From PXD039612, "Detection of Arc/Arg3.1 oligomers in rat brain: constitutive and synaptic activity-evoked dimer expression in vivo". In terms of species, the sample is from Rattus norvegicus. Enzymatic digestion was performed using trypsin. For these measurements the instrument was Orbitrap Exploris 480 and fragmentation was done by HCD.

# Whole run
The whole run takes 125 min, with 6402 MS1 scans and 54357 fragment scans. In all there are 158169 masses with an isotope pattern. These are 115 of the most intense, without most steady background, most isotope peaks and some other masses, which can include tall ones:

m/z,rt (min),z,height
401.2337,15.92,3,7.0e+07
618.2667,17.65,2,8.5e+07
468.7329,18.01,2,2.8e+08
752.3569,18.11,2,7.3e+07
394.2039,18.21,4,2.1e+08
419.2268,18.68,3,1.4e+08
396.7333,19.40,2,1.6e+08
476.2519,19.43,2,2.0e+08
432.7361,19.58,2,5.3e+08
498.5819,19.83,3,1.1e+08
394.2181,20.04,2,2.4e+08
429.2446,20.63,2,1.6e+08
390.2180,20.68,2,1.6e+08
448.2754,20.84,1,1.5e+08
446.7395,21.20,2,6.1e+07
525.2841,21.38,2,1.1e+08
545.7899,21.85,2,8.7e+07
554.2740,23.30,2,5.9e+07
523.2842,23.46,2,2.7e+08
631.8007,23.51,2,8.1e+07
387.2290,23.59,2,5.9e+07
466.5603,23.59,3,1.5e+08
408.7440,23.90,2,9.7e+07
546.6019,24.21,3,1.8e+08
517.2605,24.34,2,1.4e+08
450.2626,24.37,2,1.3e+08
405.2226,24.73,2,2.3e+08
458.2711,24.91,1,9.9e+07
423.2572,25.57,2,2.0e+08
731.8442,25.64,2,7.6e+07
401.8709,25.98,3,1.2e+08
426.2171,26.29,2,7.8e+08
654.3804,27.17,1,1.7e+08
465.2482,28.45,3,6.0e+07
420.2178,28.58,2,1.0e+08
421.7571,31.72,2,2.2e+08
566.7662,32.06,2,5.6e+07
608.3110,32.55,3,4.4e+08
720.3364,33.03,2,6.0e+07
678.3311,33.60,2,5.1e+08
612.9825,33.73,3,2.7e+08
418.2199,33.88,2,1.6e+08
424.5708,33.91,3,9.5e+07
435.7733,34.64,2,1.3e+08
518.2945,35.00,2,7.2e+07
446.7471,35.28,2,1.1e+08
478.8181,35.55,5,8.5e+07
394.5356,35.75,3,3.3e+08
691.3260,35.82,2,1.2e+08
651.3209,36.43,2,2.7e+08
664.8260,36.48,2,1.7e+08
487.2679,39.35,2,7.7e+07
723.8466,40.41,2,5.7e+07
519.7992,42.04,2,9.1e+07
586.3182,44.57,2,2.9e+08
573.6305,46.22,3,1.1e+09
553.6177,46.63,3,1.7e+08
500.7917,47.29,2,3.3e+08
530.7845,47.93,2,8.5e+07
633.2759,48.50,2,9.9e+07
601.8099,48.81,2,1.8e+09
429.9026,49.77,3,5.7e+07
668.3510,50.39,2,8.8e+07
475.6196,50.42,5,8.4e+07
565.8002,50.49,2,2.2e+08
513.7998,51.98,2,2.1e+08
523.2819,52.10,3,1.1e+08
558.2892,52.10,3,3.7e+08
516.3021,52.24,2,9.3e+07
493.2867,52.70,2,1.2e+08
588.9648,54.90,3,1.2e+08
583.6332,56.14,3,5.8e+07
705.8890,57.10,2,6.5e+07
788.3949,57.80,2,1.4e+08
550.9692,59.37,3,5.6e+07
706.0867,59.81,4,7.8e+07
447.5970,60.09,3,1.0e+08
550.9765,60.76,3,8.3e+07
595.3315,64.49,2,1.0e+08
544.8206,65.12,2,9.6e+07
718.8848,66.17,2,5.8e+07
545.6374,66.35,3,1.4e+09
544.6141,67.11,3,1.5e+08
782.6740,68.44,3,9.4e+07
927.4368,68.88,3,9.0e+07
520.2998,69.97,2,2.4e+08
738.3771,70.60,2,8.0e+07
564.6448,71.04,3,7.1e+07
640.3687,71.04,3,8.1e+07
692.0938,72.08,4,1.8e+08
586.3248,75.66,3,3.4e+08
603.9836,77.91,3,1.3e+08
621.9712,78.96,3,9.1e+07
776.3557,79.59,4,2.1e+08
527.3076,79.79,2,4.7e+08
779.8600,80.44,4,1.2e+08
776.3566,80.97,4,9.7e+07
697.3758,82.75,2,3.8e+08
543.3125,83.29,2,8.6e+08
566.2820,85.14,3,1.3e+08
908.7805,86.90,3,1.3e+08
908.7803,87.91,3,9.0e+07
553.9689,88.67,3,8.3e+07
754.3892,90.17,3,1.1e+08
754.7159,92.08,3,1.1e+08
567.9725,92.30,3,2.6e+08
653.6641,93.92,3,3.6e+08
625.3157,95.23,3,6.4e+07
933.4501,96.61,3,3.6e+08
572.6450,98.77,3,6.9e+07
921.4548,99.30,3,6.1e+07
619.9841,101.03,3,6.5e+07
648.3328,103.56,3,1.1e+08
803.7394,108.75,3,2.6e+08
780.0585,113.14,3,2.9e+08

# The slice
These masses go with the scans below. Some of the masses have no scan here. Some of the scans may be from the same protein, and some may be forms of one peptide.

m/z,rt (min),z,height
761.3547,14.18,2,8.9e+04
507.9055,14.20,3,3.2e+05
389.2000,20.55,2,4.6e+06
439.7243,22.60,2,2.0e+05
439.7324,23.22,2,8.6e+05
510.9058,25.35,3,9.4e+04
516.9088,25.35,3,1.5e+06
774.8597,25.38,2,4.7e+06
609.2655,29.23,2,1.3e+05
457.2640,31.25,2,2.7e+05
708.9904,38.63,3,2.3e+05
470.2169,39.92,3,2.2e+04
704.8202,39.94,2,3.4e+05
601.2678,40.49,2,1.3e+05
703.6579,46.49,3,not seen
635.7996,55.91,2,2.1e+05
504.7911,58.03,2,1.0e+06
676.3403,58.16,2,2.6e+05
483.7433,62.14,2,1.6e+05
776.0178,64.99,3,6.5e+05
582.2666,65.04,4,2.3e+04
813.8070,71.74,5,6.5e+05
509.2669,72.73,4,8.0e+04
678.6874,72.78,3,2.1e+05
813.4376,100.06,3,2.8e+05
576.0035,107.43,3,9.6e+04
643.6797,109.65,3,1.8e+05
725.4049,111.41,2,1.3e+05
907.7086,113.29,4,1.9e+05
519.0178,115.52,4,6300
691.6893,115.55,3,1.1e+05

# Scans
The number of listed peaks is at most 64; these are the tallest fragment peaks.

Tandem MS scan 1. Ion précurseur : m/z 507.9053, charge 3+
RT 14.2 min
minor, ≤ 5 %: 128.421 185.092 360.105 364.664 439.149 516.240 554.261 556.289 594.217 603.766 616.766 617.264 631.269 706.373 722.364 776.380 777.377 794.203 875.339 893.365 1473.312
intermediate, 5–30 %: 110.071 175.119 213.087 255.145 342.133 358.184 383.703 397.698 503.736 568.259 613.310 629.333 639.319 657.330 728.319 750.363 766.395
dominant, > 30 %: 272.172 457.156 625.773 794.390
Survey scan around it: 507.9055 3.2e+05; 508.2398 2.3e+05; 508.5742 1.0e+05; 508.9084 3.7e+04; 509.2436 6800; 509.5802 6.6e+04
Likeliest peptide: NSRPTTHPDEDPR, probability 0.99
Source protein: Abraxas 2, BRISC complex subunit (Abraxas2, D4A415)
Labelled peaks:
ion	m/z
y(2)	272.172
b(7)	794.390
int. PDED	457.156
b(11)^2	625.773
a(7)	766.395
b(6)	657.330
y(6)	728.319
y(1)	175.119
b(9)^2	503.736
immonium H	110.071
b(6)-H2O	639.319
b(10)^2	568.259
int. PD	213.087
b(3)	358.184
y(2)-NH3	255.145
b(7)^2	397.698
a(6)	629.333
y(5)	631.269
b(11)-NH3^2	617.264
b(7)-H2O	776.380
y(4)	516.240
b(5)	556.289
b(11)-H2O^2	616.766
int. DED	360.105
y(6)^2	364.664
int. PD-CO	185.092

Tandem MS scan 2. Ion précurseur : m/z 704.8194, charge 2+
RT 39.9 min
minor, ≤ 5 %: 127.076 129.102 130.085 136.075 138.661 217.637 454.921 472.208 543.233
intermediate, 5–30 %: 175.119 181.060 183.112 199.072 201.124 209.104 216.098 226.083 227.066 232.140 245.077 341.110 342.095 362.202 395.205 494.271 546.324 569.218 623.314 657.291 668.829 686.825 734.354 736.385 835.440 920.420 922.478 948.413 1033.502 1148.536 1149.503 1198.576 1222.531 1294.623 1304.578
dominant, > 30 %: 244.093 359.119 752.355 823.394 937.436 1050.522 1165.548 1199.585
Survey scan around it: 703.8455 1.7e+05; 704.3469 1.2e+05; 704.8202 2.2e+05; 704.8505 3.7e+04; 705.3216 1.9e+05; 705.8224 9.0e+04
Likeliest peptide: NEDLNAEEVYGR, probability 0.99
Source protein: Lanosterol 14-alpha demethylase (Cyp51a1, Q64654)
Labelled peaks:
ion	m/z
y(8)	937.436
y(10)	1165.548
y(7)	823.394
b(3)	359.119
y(6)	752.355
y(9)	1050.522
b(2)	244.093
y(5)	623.314
y(4)	494.271
a(2)	216.098
y(3)	395.205
b(3)-NH3	342.095
y(2)	232.140
b(2)-H2O	226.083
int. ED	245.077
b(2)-NH3	227.066
y(9)-NH3	1033.502
b(3)-H2O	341.110
y(1)	175.119
b(5)-NH3	569.218
immonium Y	136.075
b(4)	472.208

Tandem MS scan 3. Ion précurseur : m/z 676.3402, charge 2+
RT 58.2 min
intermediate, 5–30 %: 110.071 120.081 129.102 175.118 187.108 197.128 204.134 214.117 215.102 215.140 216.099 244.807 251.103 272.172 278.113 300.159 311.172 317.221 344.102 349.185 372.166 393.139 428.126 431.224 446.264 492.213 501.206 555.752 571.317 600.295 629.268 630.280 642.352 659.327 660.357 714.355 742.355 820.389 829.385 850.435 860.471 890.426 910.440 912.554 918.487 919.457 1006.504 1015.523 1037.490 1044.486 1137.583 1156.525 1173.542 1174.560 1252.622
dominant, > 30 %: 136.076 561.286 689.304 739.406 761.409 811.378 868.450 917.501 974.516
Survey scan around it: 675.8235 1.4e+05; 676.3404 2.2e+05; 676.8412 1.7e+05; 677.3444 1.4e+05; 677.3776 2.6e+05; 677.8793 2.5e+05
Likeliest peptide: VDYGGVTVDELGK, probability 0.99
Source protein: Phosphatidylethanolamine-binding protein 1 (Pebp1, P31044)
Labelled peaks:
ion	m/z
y(7)	761.409
y(10)	974.516
immonium Y	136.076
y(9)	917.501
y(5)	561.286
y(11)	1137.583
y(12)	1252.622
y(6)	660.357
b(2)	215.102
a(2)	187.108
y(2)	204.134
y(3)	317.221
y(1)-H2O	129.102
y(8)	860.471
y(4)	446.264
y(6)-H2O	642.352
int. YGG	278.113
int. DYGG	393.139
b(5)	492.213
int. ELG	300.159

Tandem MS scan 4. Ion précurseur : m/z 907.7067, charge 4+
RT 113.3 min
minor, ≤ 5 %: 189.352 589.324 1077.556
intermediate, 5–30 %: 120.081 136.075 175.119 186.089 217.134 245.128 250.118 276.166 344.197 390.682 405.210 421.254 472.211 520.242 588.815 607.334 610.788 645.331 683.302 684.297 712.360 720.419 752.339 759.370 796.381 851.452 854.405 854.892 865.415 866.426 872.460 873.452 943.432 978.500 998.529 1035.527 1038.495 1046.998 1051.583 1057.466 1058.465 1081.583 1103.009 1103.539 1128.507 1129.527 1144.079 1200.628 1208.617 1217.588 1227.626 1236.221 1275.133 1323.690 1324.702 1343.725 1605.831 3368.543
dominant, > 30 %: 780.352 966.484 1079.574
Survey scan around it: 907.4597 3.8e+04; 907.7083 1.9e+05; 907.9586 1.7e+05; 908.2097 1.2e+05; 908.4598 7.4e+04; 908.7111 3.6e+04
Likeliest peptide: AVIHWIMDIPFVLSANLHGGDLVANYPYDETR picked at isotope +1, probability 0.45; or AVIHWIMDIPFVLSAN(deam)LHGGDLVANYPYDETR, probability 0.20
Source protein: Carboxypeptidase E (Cpe, P15087), if the peptide is right
Labelled peaks (first sequence):
ion	m/z
y(6)	780.352
b(9)	1079.574
b(8)	966.484
y(6)^2	390.682
immonium Y	136.075
y(9)	1128.507
b(6)	720.419
int. PF	245.128
b(5)	607.334
int. PF-CO	217.134
b(21)^2	1144.079
y(5)	683.302
y(8) M+1	1058.465
y(8)	1057.466
b(22)^2	1200.628
y(3)	405.210
b(4)	421.254
int. PFV	344.197
b(11) M+1	1324.702
b(11)	1323.690
y(4)	520.242
y(22)-NH3^2	1217.588
y(7)^2	472.211
immonium F	120.081
int. AN	186.089
b(10)^2	588.815
b(7)	851.452
y(2)	276.166
y(1)	175.119
b(20)-H2O^2	1077.556
b(5)-H2O	589.324

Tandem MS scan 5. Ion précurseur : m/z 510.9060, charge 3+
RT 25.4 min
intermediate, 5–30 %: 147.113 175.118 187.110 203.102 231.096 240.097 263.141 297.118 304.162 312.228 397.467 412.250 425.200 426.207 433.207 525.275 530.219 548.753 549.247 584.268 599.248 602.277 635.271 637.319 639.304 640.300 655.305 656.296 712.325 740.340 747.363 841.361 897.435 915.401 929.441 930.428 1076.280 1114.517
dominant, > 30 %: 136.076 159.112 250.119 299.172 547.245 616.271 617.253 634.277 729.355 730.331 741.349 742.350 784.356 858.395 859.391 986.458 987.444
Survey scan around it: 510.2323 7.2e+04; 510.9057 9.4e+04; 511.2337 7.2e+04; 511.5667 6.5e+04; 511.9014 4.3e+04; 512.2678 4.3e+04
Likeliest peptide: SVTEQGAE(-h2o)LSNEER, probability 0.70; or SVTEQGAELS(-h2o)NEER, probability 0.15
Source protein: 14-3-3 protein zeta/delta (Ywhaz, P63102)
Labelled peaks (first sequence):
ion	m/z
y(5)-NH3	617.253
y(5)	634.277
a(2)	159.112
y(6)-NH3	730.331
y(6)-H2O	729.355
y(7)	858.395
y(9)	986.458
b(8)	784.356
y(5)-H2O	616.271
y(4)	547.245
y(3)	433.207
b(7)-H2O	655.305
y(10)-NH3^2	549.247
int. TE-CO	203.102
y(7)-NH3	841.361
b(6)-H2O	584.268
y(2)	304.162
y(4)-NH3	530.219
int. TE	231.096
b(2)	187.110
y(8)	929.441
b(6)	602.277
y(10)	1114.517
b(9)	897.435
b(7)-NH3	656.296
y(6)	747.363
y(1)	175.118
int. GAE(-h2o)	240.097
y(10)-H2O^2	548.753

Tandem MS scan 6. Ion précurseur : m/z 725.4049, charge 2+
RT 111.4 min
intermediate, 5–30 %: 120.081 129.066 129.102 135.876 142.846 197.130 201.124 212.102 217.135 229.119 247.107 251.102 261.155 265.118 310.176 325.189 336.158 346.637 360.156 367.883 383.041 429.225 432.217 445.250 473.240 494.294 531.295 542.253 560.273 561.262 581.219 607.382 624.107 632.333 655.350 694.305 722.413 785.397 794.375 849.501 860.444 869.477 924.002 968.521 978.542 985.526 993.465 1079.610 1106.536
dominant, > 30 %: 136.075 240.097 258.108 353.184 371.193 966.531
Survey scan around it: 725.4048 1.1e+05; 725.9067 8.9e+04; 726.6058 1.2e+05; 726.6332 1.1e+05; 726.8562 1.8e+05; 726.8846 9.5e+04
Likeliest peptide: EQLLPFDLSIFK, probability 0.99
Source protein: Nischarin (Nisch, Q4G017)
Labelled peaks:
ion	m/z
y(8)	966.531
b(2)	258.108
b(2)-H2O	240.097
b(3)-H2O	353.184
b(3)	371.193
int. PFD	360.156
y(4)	494.294
int. LPFD	473.240
y(9)	1079.610
y(1)-H2O	129.102
immonium F	120.081
y(7)	869.477
y(6)	722.413
y(5)	607.382
int. PFDLS	560.273

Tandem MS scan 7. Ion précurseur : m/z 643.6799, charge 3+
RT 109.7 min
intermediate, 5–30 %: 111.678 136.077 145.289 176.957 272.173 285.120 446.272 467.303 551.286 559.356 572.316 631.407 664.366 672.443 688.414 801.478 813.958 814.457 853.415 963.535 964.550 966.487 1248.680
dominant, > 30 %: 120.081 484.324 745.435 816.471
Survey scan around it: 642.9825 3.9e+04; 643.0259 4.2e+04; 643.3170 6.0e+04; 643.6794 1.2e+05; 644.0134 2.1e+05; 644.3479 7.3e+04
Likeliest peptide: GGSTPPALGDLFAGGFPVLR, probability 0.90
Source protein: WAS/WASL-interacting protein family member 3 (Wipf3, Q9Z0G8)
Labelled peaks:
ion	m/z
y(7)	745.435
y(8)	816.471
y(4)	484.324
immonium F	120.081
y(6)	688.414
y(16)^2 M+1	814.457
int. PPALGD	551.286
y(16)^2	813.958
y(9)	963.535
b(11)	966.487
y(12)	1248.680
b(4)-H2O	285.120

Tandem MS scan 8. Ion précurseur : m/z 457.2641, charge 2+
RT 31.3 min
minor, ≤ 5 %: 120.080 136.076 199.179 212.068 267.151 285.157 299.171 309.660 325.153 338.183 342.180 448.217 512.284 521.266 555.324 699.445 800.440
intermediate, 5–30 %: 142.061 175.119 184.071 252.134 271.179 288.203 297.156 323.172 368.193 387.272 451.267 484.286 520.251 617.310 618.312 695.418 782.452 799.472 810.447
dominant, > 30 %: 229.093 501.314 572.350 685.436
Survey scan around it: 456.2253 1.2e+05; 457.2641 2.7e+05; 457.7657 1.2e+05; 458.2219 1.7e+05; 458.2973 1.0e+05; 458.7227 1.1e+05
Likeliest peptide: NNIGVLQR, probability 0.95
Source protein: TOG array regulator of axonemal microtubules 2 (Togaram2, A0A8I6GFQ3)
Labelled peaks:
ion	m/z
y(5)	572.350
y(6)	685.436
b(2)	229.093
y(1)	175.119
y(7)-NH3	782.452
y(7)	799.472
y(5)-NH3	555.324
b(3)	342.180
int. NIG	285.157
b(3)-NH3	325.153
b(2)-NH3	212.068

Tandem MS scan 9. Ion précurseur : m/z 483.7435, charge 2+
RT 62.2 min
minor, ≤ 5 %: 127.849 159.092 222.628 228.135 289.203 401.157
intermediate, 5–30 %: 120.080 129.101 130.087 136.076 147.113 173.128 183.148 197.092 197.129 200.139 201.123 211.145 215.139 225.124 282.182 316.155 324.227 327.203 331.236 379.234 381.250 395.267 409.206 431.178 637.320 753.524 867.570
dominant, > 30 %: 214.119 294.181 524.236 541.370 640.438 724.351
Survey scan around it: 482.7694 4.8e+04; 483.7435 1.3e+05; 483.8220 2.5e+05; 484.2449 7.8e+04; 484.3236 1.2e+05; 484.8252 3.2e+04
Likeliest peptide: ELSLDDFK, probability 0.98
Source protein: Thioredoxin-dependent peroxide reductase, mitochondrial (Prdx3, Q9Z0V6)
Labelled peaks:
ion	m/z
y(6)	724.351
y(4)	524.236
y(2)	294.181
y(5)	637.320
a(2)	215.139
y(3)	409.206
int. SLDD	431.178
immonium F	120.080
y(1)	147.113
b(2)-H2O	225.124
y(1)-NH3	130.087
y(1)-H2O	129.101
Probable co-eluting peptide: VNIVPILAK (2+, m/z 483.82): b(2) 214.119, b(3) 327.203, y(3) 331.236, y(5) 541.370, y(6) 640.438, y(7) 753.524, y(8) 867.570

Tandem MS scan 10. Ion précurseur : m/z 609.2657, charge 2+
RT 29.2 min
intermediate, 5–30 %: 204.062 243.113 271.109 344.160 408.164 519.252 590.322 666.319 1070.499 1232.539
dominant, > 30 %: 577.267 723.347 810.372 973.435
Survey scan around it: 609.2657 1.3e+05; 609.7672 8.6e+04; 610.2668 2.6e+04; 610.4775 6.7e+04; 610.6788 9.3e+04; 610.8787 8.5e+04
Likeliest peptide: M(ox)PYSGFSAEGR, probability 0.99
Source protein: Abraxas 2, BRISC complex subunit (Abraxas2, D4A415)
Labelled peaks:
ion	m/z
y(8)	810.372
precursor-CH4SO^2	577.267
y(9)	973.435
y(7)	723.347
y(10)	1070.499
y(5)	519.252
y(6)	666.319
y(3)-NH3	344.160
b(3)	408.164

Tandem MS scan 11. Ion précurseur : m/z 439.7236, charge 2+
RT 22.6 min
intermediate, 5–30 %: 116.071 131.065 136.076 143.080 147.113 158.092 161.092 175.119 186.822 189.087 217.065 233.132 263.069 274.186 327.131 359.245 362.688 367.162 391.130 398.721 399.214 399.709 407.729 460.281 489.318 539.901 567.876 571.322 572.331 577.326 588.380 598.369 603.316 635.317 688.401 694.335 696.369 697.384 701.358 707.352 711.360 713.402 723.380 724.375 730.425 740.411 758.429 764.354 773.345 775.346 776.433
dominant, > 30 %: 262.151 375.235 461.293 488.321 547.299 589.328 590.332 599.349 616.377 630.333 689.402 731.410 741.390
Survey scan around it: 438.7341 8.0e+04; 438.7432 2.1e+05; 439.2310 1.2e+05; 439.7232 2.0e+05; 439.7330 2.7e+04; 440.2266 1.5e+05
Likeliest peptide: M(ox)DQIISR, probability 0.99
Source protein: RCG23054 (rCG_23054, A6KN79)
Labelled peaks:
ion	m/z
y(4)	488.321
y(5)	616.377
y(3)	375.235
y(6)	731.410
y(2)	262.151
y(5)-NH3	599.349
y(1)	175.119
b(3)	391.130
b(2)	263.069
y(1)-NH3	158.092
y(5)-H2O	598.369
b(3)-CH4SO	327.131
y(6)-H2O	713.402

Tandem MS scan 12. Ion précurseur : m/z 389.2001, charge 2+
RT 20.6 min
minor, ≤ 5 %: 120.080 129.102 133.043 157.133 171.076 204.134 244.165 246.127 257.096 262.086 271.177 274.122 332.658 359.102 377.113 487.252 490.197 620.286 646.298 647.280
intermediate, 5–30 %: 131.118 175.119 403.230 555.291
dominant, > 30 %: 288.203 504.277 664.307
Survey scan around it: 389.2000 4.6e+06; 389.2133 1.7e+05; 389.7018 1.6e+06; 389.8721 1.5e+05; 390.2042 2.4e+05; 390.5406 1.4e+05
Likeliest peptide: AMASELR, probability 0.65
Source protein: PH and SEC7 domain-containing protein 1 (Psd, Q9ESQ7), if the peptide is right
Labelled peaks:
ion	m/z
y(2)	288.203
y(4)	504.277
y(1)	175.119
b(3)	274.122
a(3)	246.127
y(2)-NH3	271.177
y(4)-NH3	487.252
b(5)	490.197

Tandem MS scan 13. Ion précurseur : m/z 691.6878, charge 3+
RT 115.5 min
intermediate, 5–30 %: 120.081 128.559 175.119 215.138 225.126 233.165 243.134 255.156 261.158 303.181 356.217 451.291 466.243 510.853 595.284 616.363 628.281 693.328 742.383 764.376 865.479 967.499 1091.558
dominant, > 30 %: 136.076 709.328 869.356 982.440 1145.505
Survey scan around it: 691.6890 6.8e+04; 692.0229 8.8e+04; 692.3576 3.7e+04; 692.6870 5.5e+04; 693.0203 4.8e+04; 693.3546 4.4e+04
Likeliest peptide: ELLIFLAQYLC(cam)NEYQR, probability 0.99
Source protein: Carboxypeptidase E (Cpe, P15087)
Labelled peaks:
ion	m/z
y(6)	869.356
y(7)	982.440
y(8)	1145.505
y(5)	709.328
immonium Y	136.076
a(2)	215.138
y(2)	303.181
b(3)	356.217
int. IF-CO	233.165
y(3)	466.243
b(2)	243.134
immonium F	120.081
b(4)-H2O	451.291
y(4)	595.284
y(1)	175.119
int. IF	261.158
y(9)-H2O^2	628.281
b(5)	616.363
b(2)-H2O	225.126

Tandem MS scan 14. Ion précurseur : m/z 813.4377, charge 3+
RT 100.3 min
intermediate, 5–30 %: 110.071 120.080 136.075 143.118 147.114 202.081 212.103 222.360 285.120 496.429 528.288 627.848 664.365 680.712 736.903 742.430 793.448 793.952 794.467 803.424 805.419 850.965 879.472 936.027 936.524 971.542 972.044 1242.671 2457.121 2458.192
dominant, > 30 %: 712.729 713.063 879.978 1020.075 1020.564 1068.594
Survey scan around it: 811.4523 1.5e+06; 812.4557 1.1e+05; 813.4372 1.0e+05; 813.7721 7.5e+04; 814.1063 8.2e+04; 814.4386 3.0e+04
Likeliest peptide: GGSTPPALGDLFAGGFPVLRPAGQR, probability 0.90
Source protein: WAS/WASL-interacting protein family member 3 (Wipf3, Q9Z0G8)
Labelled peaks:
ion	m/z
y(20)^2	1020.075
y(17)^2 M+1	879.978
y(21)^2	1068.594
y(18)^2 M+1	936.524
y(15)^2 M+1	793.952
y(17)^2	879.472
y(15)^2	793.448
y(18)^2	936.027
y(14)^2	736.903
y(19)^2 M+1	972.044
immonium F	120.080
y(16)^2	850.965
b(4)-H2O	285.120
y(12)^2	627.848
y(19)^2	971.542
b(3)	202.081
y(5)	528.288

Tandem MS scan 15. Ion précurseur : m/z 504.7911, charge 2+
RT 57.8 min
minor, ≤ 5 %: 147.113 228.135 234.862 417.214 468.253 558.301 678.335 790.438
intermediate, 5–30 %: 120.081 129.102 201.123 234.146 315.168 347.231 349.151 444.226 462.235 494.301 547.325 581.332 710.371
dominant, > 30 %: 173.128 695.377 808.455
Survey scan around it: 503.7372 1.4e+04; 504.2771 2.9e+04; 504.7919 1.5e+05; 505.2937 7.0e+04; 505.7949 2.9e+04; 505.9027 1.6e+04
Likeliest peptide: TVLNSFLSK, probability 0.99
Source protein: ATP synthase peripheral stalk subunit OSCP, mitochondrial (Atp5po, Q06647)
Labelled peaks:
ion	m/z
y(7)	808.455
a(2)	173.128
y(6)	695.377
b(2)	201.123
y(5)	581.332
y(2)	234.146
int. LNSF	462.235
y(3)	347.231
int. NSF	349.151
immonium F	120.081
int. LNS	315.168
y(4)	494.301
y(1)-H2O	129.102
y(7)-H2O	790.438
y(1)	147.113
int. LN	228.135

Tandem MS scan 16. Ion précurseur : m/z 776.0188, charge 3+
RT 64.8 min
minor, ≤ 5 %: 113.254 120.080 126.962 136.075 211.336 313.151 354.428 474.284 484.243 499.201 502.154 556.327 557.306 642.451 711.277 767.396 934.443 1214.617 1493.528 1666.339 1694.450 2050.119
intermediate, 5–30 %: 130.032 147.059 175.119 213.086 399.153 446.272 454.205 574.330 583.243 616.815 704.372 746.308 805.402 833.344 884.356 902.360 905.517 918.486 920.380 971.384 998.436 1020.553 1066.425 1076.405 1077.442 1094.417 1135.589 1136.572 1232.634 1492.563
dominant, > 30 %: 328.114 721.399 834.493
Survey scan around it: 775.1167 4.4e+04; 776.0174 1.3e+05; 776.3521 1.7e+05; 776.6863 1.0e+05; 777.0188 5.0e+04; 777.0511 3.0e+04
Likeliest peptide: SGTAHEYSSC(pam)PDDAIFQSLAR, probability 0.90
Source protein: Carboxypeptidase E (Cpe, P15087)
Labelled peaks:
ion	m/z
y(6)	721.399
y(7)	834.493
int. PDD	328.114
y(11)	1232.634
b(10)	1094.417
y(5)	574.330
int. PDDA	399.153
b(6)	583.243
y(9)	1020.553
y(4)	446.272
b(9)-H2O	902.360
y(8)	905.517
b(7)	746.308
y(10)	1135.589
b(10)-H2O	1076.405
b(8)	833.344
b(9)	920.380
y(1)	175.119
int. PD	213.086
y(11)^2	616.815
b(14)	1492.563
a(10)	1066.425
b(5)	454.205
y(6)-NH3	704.372
immonium F	120.080
y(11)-H2O	1214.617
immonium Y	136.075
y(5)-NH3	557.306
y(5)-H2O	556.327
b(13)^2	711.277

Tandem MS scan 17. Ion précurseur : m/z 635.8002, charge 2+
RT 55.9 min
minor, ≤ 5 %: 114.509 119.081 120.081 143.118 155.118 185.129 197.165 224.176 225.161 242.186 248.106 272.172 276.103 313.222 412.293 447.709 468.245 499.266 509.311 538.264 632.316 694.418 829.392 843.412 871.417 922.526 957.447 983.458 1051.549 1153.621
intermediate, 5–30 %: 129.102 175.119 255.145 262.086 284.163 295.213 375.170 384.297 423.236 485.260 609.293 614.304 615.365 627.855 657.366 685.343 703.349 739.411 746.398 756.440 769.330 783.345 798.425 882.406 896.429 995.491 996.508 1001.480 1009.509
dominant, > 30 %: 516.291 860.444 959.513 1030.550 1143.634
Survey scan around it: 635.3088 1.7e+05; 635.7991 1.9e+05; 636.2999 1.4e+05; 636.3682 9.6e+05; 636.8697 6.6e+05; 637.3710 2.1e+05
Likeliest peptide: TC(cam)LIC(pam)ADTFR, probability 0.40
Source protein: Signal recognition particle subunit SRP54 (Srp54, Q6AYB5), if the peptide is right
Labelled peaks:
ion	m/z
y(6)	783.345
y(7)	896.429
y(8)	1009.509
b(2)	262.086
y(3)	423.236
y(5)	609.293
y(1)	175.119
b(3)	375.170
immonium F	120.081
y(4)	538.264

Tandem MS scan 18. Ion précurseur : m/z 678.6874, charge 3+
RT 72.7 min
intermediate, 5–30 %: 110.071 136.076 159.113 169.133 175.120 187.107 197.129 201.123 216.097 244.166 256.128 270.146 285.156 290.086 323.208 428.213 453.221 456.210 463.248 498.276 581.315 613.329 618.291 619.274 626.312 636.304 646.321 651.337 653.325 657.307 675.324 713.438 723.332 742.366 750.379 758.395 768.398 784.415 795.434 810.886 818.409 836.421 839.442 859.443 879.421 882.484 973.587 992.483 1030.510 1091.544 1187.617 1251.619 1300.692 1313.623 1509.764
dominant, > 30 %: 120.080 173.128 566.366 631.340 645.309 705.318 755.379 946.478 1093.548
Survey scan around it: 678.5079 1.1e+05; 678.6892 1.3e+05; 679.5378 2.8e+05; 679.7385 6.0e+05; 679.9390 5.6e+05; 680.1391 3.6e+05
Likeliest peptide: LGNTQGVISAFSTIM(ox)SVHR, probability 0.99
Source protein: ATP synthase peripheral stalk subunit OSCP, mitochondrial (Atp5po, Q06647)
Labelled peaks:
ion	m/z
immonium F	120.080
y(5)	645.309
y(8)	946.478
y(9)	1093.548
y(7)	859.443
y(5)-CH4SO	581.315
y(8)-CH4SO	882.484
y(11)	1251.619
y(4)	498.276
y(6)	758.395
b(3)	285.156
y(11)-CH4SO	1187.617
immonium H	110.071
b(7)-NH3	653.325
y(11)^2	626.312
y(1)	175.120
Probable co-eluting peptide: QSSGLYSLSSVVSVTSSSQPVTC(cam)NVAHPATNTK (5+, m/z 679.54): b(2) 216.097, y(4) 463.248, y(6) 631.340, b(6) 636.304, b(7) 723.332, y(7) 768.398, y(8) 839.442, y(12) 1313.623

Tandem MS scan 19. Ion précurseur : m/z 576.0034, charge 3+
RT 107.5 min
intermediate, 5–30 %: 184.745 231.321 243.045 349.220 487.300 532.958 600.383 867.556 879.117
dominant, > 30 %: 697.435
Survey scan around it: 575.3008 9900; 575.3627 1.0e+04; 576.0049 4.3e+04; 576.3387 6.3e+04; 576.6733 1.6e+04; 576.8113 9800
Likeliest peptide: VLFADEALGLPLAQLR, probability 0.90
Source protein: Protein phosphatase 1, regulatory subunit 3F (Ppp1r3f, A0A8I6AHW4)
Labelled peaks:
ion	m/z
y(6)	697.435
y(8)	867.556
y(5)	600.383
y(4)	487.300
y(6)^2	349.220

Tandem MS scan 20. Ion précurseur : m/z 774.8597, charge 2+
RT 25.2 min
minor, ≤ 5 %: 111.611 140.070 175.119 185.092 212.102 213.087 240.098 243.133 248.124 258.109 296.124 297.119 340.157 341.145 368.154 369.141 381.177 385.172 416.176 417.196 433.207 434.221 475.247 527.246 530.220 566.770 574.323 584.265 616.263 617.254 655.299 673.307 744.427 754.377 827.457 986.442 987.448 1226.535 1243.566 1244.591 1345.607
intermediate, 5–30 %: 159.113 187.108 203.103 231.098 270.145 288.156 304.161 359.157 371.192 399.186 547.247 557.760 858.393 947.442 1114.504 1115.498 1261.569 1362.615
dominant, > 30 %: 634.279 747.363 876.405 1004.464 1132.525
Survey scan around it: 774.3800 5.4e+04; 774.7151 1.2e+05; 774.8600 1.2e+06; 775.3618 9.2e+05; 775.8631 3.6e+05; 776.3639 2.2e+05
Likeliest peptide: SVTEQGAELSNEER, probability 0.99
Source protein: 14-3-3 protein zeta/delta (Ywhaz, P63102)
Labelled peaks:
ion	m/z
y(9)	1004.464
y(10)	1132.525
y(5)	634.279
y(6)	747.363
y(7)	876.405
a(2)	159.113
y(10)-NH3	1115.498
y(8)	947.442
y(12)	1362.615
y(11)	1261.569
b(2)	187.108
int. TE	231.098
b(3)-H2O	270.145
b(3)	288.156
y(4)	547.247
y(10)-H2O^2	557.760
int. TEQ	359.157
int. TE-CO	203.103
b(4)-H2O	399.186
y(2)	304.161
int. GAEL	371.192
y(10)-H2O	1114.504
y(7)-H2O	858.393
y(1)	175.119
int. TE-H2O	213.087
int. EQ	258.109
b(4)	417.196
int. EQ-H2O	240.098
y(3)	433.207
b(5)-H2O	527.246
y(11)-H2O	1243.566
int. TEQ-H2O	341.145
y(5)-NH3	617.254
y(10)^2	566.770
y(3)-NH3	416.176
b(6)-H2O	584.265
b(7)-H2O	655.299
y(5)-H2O	616.263
int. EL	243.133
y(4)-NH3	530.220

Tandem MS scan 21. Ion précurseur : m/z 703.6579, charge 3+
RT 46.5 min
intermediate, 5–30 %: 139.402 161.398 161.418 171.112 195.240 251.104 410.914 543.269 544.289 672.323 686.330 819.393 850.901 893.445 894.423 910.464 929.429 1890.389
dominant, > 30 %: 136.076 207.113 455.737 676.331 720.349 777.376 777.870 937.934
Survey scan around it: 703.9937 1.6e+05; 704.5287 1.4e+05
Likeliest peptide: AYSSFNPVMSDPNRPPC(cam)R(me), probability 0.30; or AYSSFNPVMSDPNR(me)PPC(cam)R, probability 0.10
Source protein: Carboxypeptidase E (Cpe, P15087), if the peptide is right
Labelled peaks (first sequence):
ion	m/z
y(12)^2	720.349
y(16)^2	937.934
y(7)^2	455.737
a(2)	207.113
immonium Y	136.076
y(13)^2 M+1	777.870
y(13)^2	777.376
y(15)^2	894.423
y(14)^2	850.901
y(4)	543.269
y(7)	910.464
y(7)-NH3	893.445
y(16)-NH3^2	929.429
int. YS	251.104

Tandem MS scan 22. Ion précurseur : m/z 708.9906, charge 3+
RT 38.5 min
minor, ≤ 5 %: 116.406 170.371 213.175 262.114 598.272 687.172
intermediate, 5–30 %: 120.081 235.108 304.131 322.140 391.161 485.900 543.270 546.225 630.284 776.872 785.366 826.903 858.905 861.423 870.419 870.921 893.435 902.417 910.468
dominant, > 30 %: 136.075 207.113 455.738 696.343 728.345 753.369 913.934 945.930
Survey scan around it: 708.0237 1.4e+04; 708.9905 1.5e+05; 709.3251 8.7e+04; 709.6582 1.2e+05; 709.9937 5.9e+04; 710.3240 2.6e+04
Likeliest peptide: AYSSFNPVM(ox)SDPNRPPC(cam)R(me), probability 0.30; or AYSSFNPVM(ox)SDPNR(me)PPC(cam)R, probability 0.10
Source protein: Carboxypeptidase E (Cpe, P15087), if the peptide is right
Labelled peaks (first sequence):
ion	m/z
y(7)^2	455.738
a(2)	207.113
y(12)^2	728.345
y(12)-CH4SO^2	696.343
y(16)-CH4SO^2	913.934
immonium Y	136.075
y(16)^2	945.930
y(13)-CH4SO^2	753.369
y(7)	910.468
y(13)^2	785.366
b(2)	235.108
y(14)-CH4SO^2	826.903
y(4)	543.270
y(15)-CH4SO^2 M+1	870.921
y(7)-NH3	893.435
y(14)^2	858.905
y(15)-CH4SO^2	870.419
y(15)^2	902.417
int. PVM(ox)SD	546.225
b(3)-H2O	304.131
immonium F	120.081
b(4)-H2O	391.161
y(10)^2	630.284
b(3)	322.140

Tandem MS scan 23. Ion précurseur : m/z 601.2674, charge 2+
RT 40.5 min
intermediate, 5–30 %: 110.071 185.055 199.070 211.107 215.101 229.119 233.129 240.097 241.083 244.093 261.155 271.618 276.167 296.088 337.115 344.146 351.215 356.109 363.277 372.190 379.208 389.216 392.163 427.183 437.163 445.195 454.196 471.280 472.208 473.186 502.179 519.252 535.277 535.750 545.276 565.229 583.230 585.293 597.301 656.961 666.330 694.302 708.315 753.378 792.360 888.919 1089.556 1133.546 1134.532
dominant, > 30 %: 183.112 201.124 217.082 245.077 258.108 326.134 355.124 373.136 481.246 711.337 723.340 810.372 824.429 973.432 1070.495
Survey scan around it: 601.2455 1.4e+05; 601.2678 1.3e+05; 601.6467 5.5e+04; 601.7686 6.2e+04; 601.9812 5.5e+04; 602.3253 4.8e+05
Relative to scan 10, the neutral mass is about 16.00 Da lighter. Recurring here: that scan's y(5), y(6), y(7), y(8), y(9) and y(10). Moved by the same mass: scan 10's b(3) to 392.163.
Likeliest peptide: MPYSGFSAEGR, probability 0.99
Source protein: Abraxas 2, BRISC complex subunit (Abraxas2, D4A415)
Labelled peaks:
ion	m/z
y(8)	810.372
y(9)	973.432
y(7)	723.340
y(10)	1070.495
y(5)	519.252
y(10)^2	535.750
b(3)	392.163
y(6)	666.330
y(8)-H2O	792.360

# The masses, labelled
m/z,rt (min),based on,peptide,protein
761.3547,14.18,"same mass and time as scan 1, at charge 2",NSRPTTHPDEDPR,Abraxas2
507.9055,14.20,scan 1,NSRPTTHPDEDPR,Abraxas2
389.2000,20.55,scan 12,AMASELR (uncertain),"Psd, if the peptide is right"
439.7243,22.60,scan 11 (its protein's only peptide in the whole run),M(ox)DQIISR,RCG23054 (A6KN79) (rests on one peptide)
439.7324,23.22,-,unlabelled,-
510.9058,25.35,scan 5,SVTEQGAE(-h2o)LSNEER (site uncertain),Ywhaz
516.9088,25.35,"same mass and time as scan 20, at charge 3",SVTEQGAELSNEER,Ywhaz
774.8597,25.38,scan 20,SVTEQGAELSNEER,Ywhaz
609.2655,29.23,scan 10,M(ox)PYSGFSAEGR,Abraxas2
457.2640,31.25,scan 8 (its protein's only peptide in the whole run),NNIGVLQR,Togaram2 (rests on one peptide)
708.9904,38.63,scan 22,AYSSFNPVM(ox)SDPNRPPC(cam)R(me) (only a guess),"Cpe, if the peptide is right"
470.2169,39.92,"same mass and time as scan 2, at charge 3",NEDLNAEEVYGR,Cyp51a1
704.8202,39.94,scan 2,NEDLNAEEVYGR,Cyp51a1
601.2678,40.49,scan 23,MPYSGFSAEGR,Abraxas2
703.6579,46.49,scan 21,AYSSFNPVMSDPNRPPC(cam)R(me) (only a guess),"Cpe, if the peptide is right"
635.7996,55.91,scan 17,TC(cam)LIC(pam)ADTFR (only a guess),"Srp54, if the peptide is right"
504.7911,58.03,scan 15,TVLNSFLSK,Atp5po
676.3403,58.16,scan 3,VDYGGVTVDELGK,Pebp1
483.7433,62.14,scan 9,ELSLDDFK,Prdx3
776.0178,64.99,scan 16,SGTAHEYSSC(pam)PDDAIFQSLAR,Cpe
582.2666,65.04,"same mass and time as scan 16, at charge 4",SGTAHEYSSC(pam)PDDAIFQSLAR,Cpe
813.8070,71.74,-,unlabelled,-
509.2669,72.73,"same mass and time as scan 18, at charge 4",LGNTQGVISAFSTIM(ox)SVHR,Atp5po
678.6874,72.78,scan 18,LGNTQGVISAFSTIM(ox)SVHR,Atp5po
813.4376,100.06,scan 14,GGSTPPALGDLFAGGFPVLRPAGQR,Wipf3
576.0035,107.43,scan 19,VLFADEALGLPLAQLR,Ppp1r3f
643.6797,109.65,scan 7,GGSTPPALGDLFAGGFPVLR,Wipf3
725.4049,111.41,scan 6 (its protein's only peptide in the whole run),EQLLPFDLSIFK,Nisch (rests on one peptide)
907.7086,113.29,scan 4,AVIHWIMDIPFVLSANLHGGDLVANYPYDETR picked at isotope +1 (only a guess),"Cpe, if the peptide is right"
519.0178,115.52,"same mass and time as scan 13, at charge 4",ELLIFLAQYLC(cam)NEYQR,Cpe
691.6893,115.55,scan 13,ELLIFLAQYLC(cam)NEYQR,Cpe

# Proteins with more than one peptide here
- Scans 1, 10 and 23: 2 peptides of Abraxas 2, BRISC complex subunit (Abraxas2, D4A415). These scans cover residues 292-302 and 405-417 of its 424 residues.
- Scans 7 and 14: 2 peptides of WAS/WASL-interacting protein family member 3 (Wipf3, Q9Z0G8). These scans cover residues 92-116 of its 485 residues.
- Scans 13 and 16: 2 peptides of Carboxypeptidase E (Cpe, P15087). These scans cover residues 122-137 and 263-283 of its 476 residues. Scans 4, 21 and 22 may belong here too.
- Scans 15 and 18: 2 peptides of ATP synthase peripheral stalk subunit OSCP, mitochondrial (Atp5po, Q06647). These scans cover residues 118-136 and 159-167 of its 213 residues.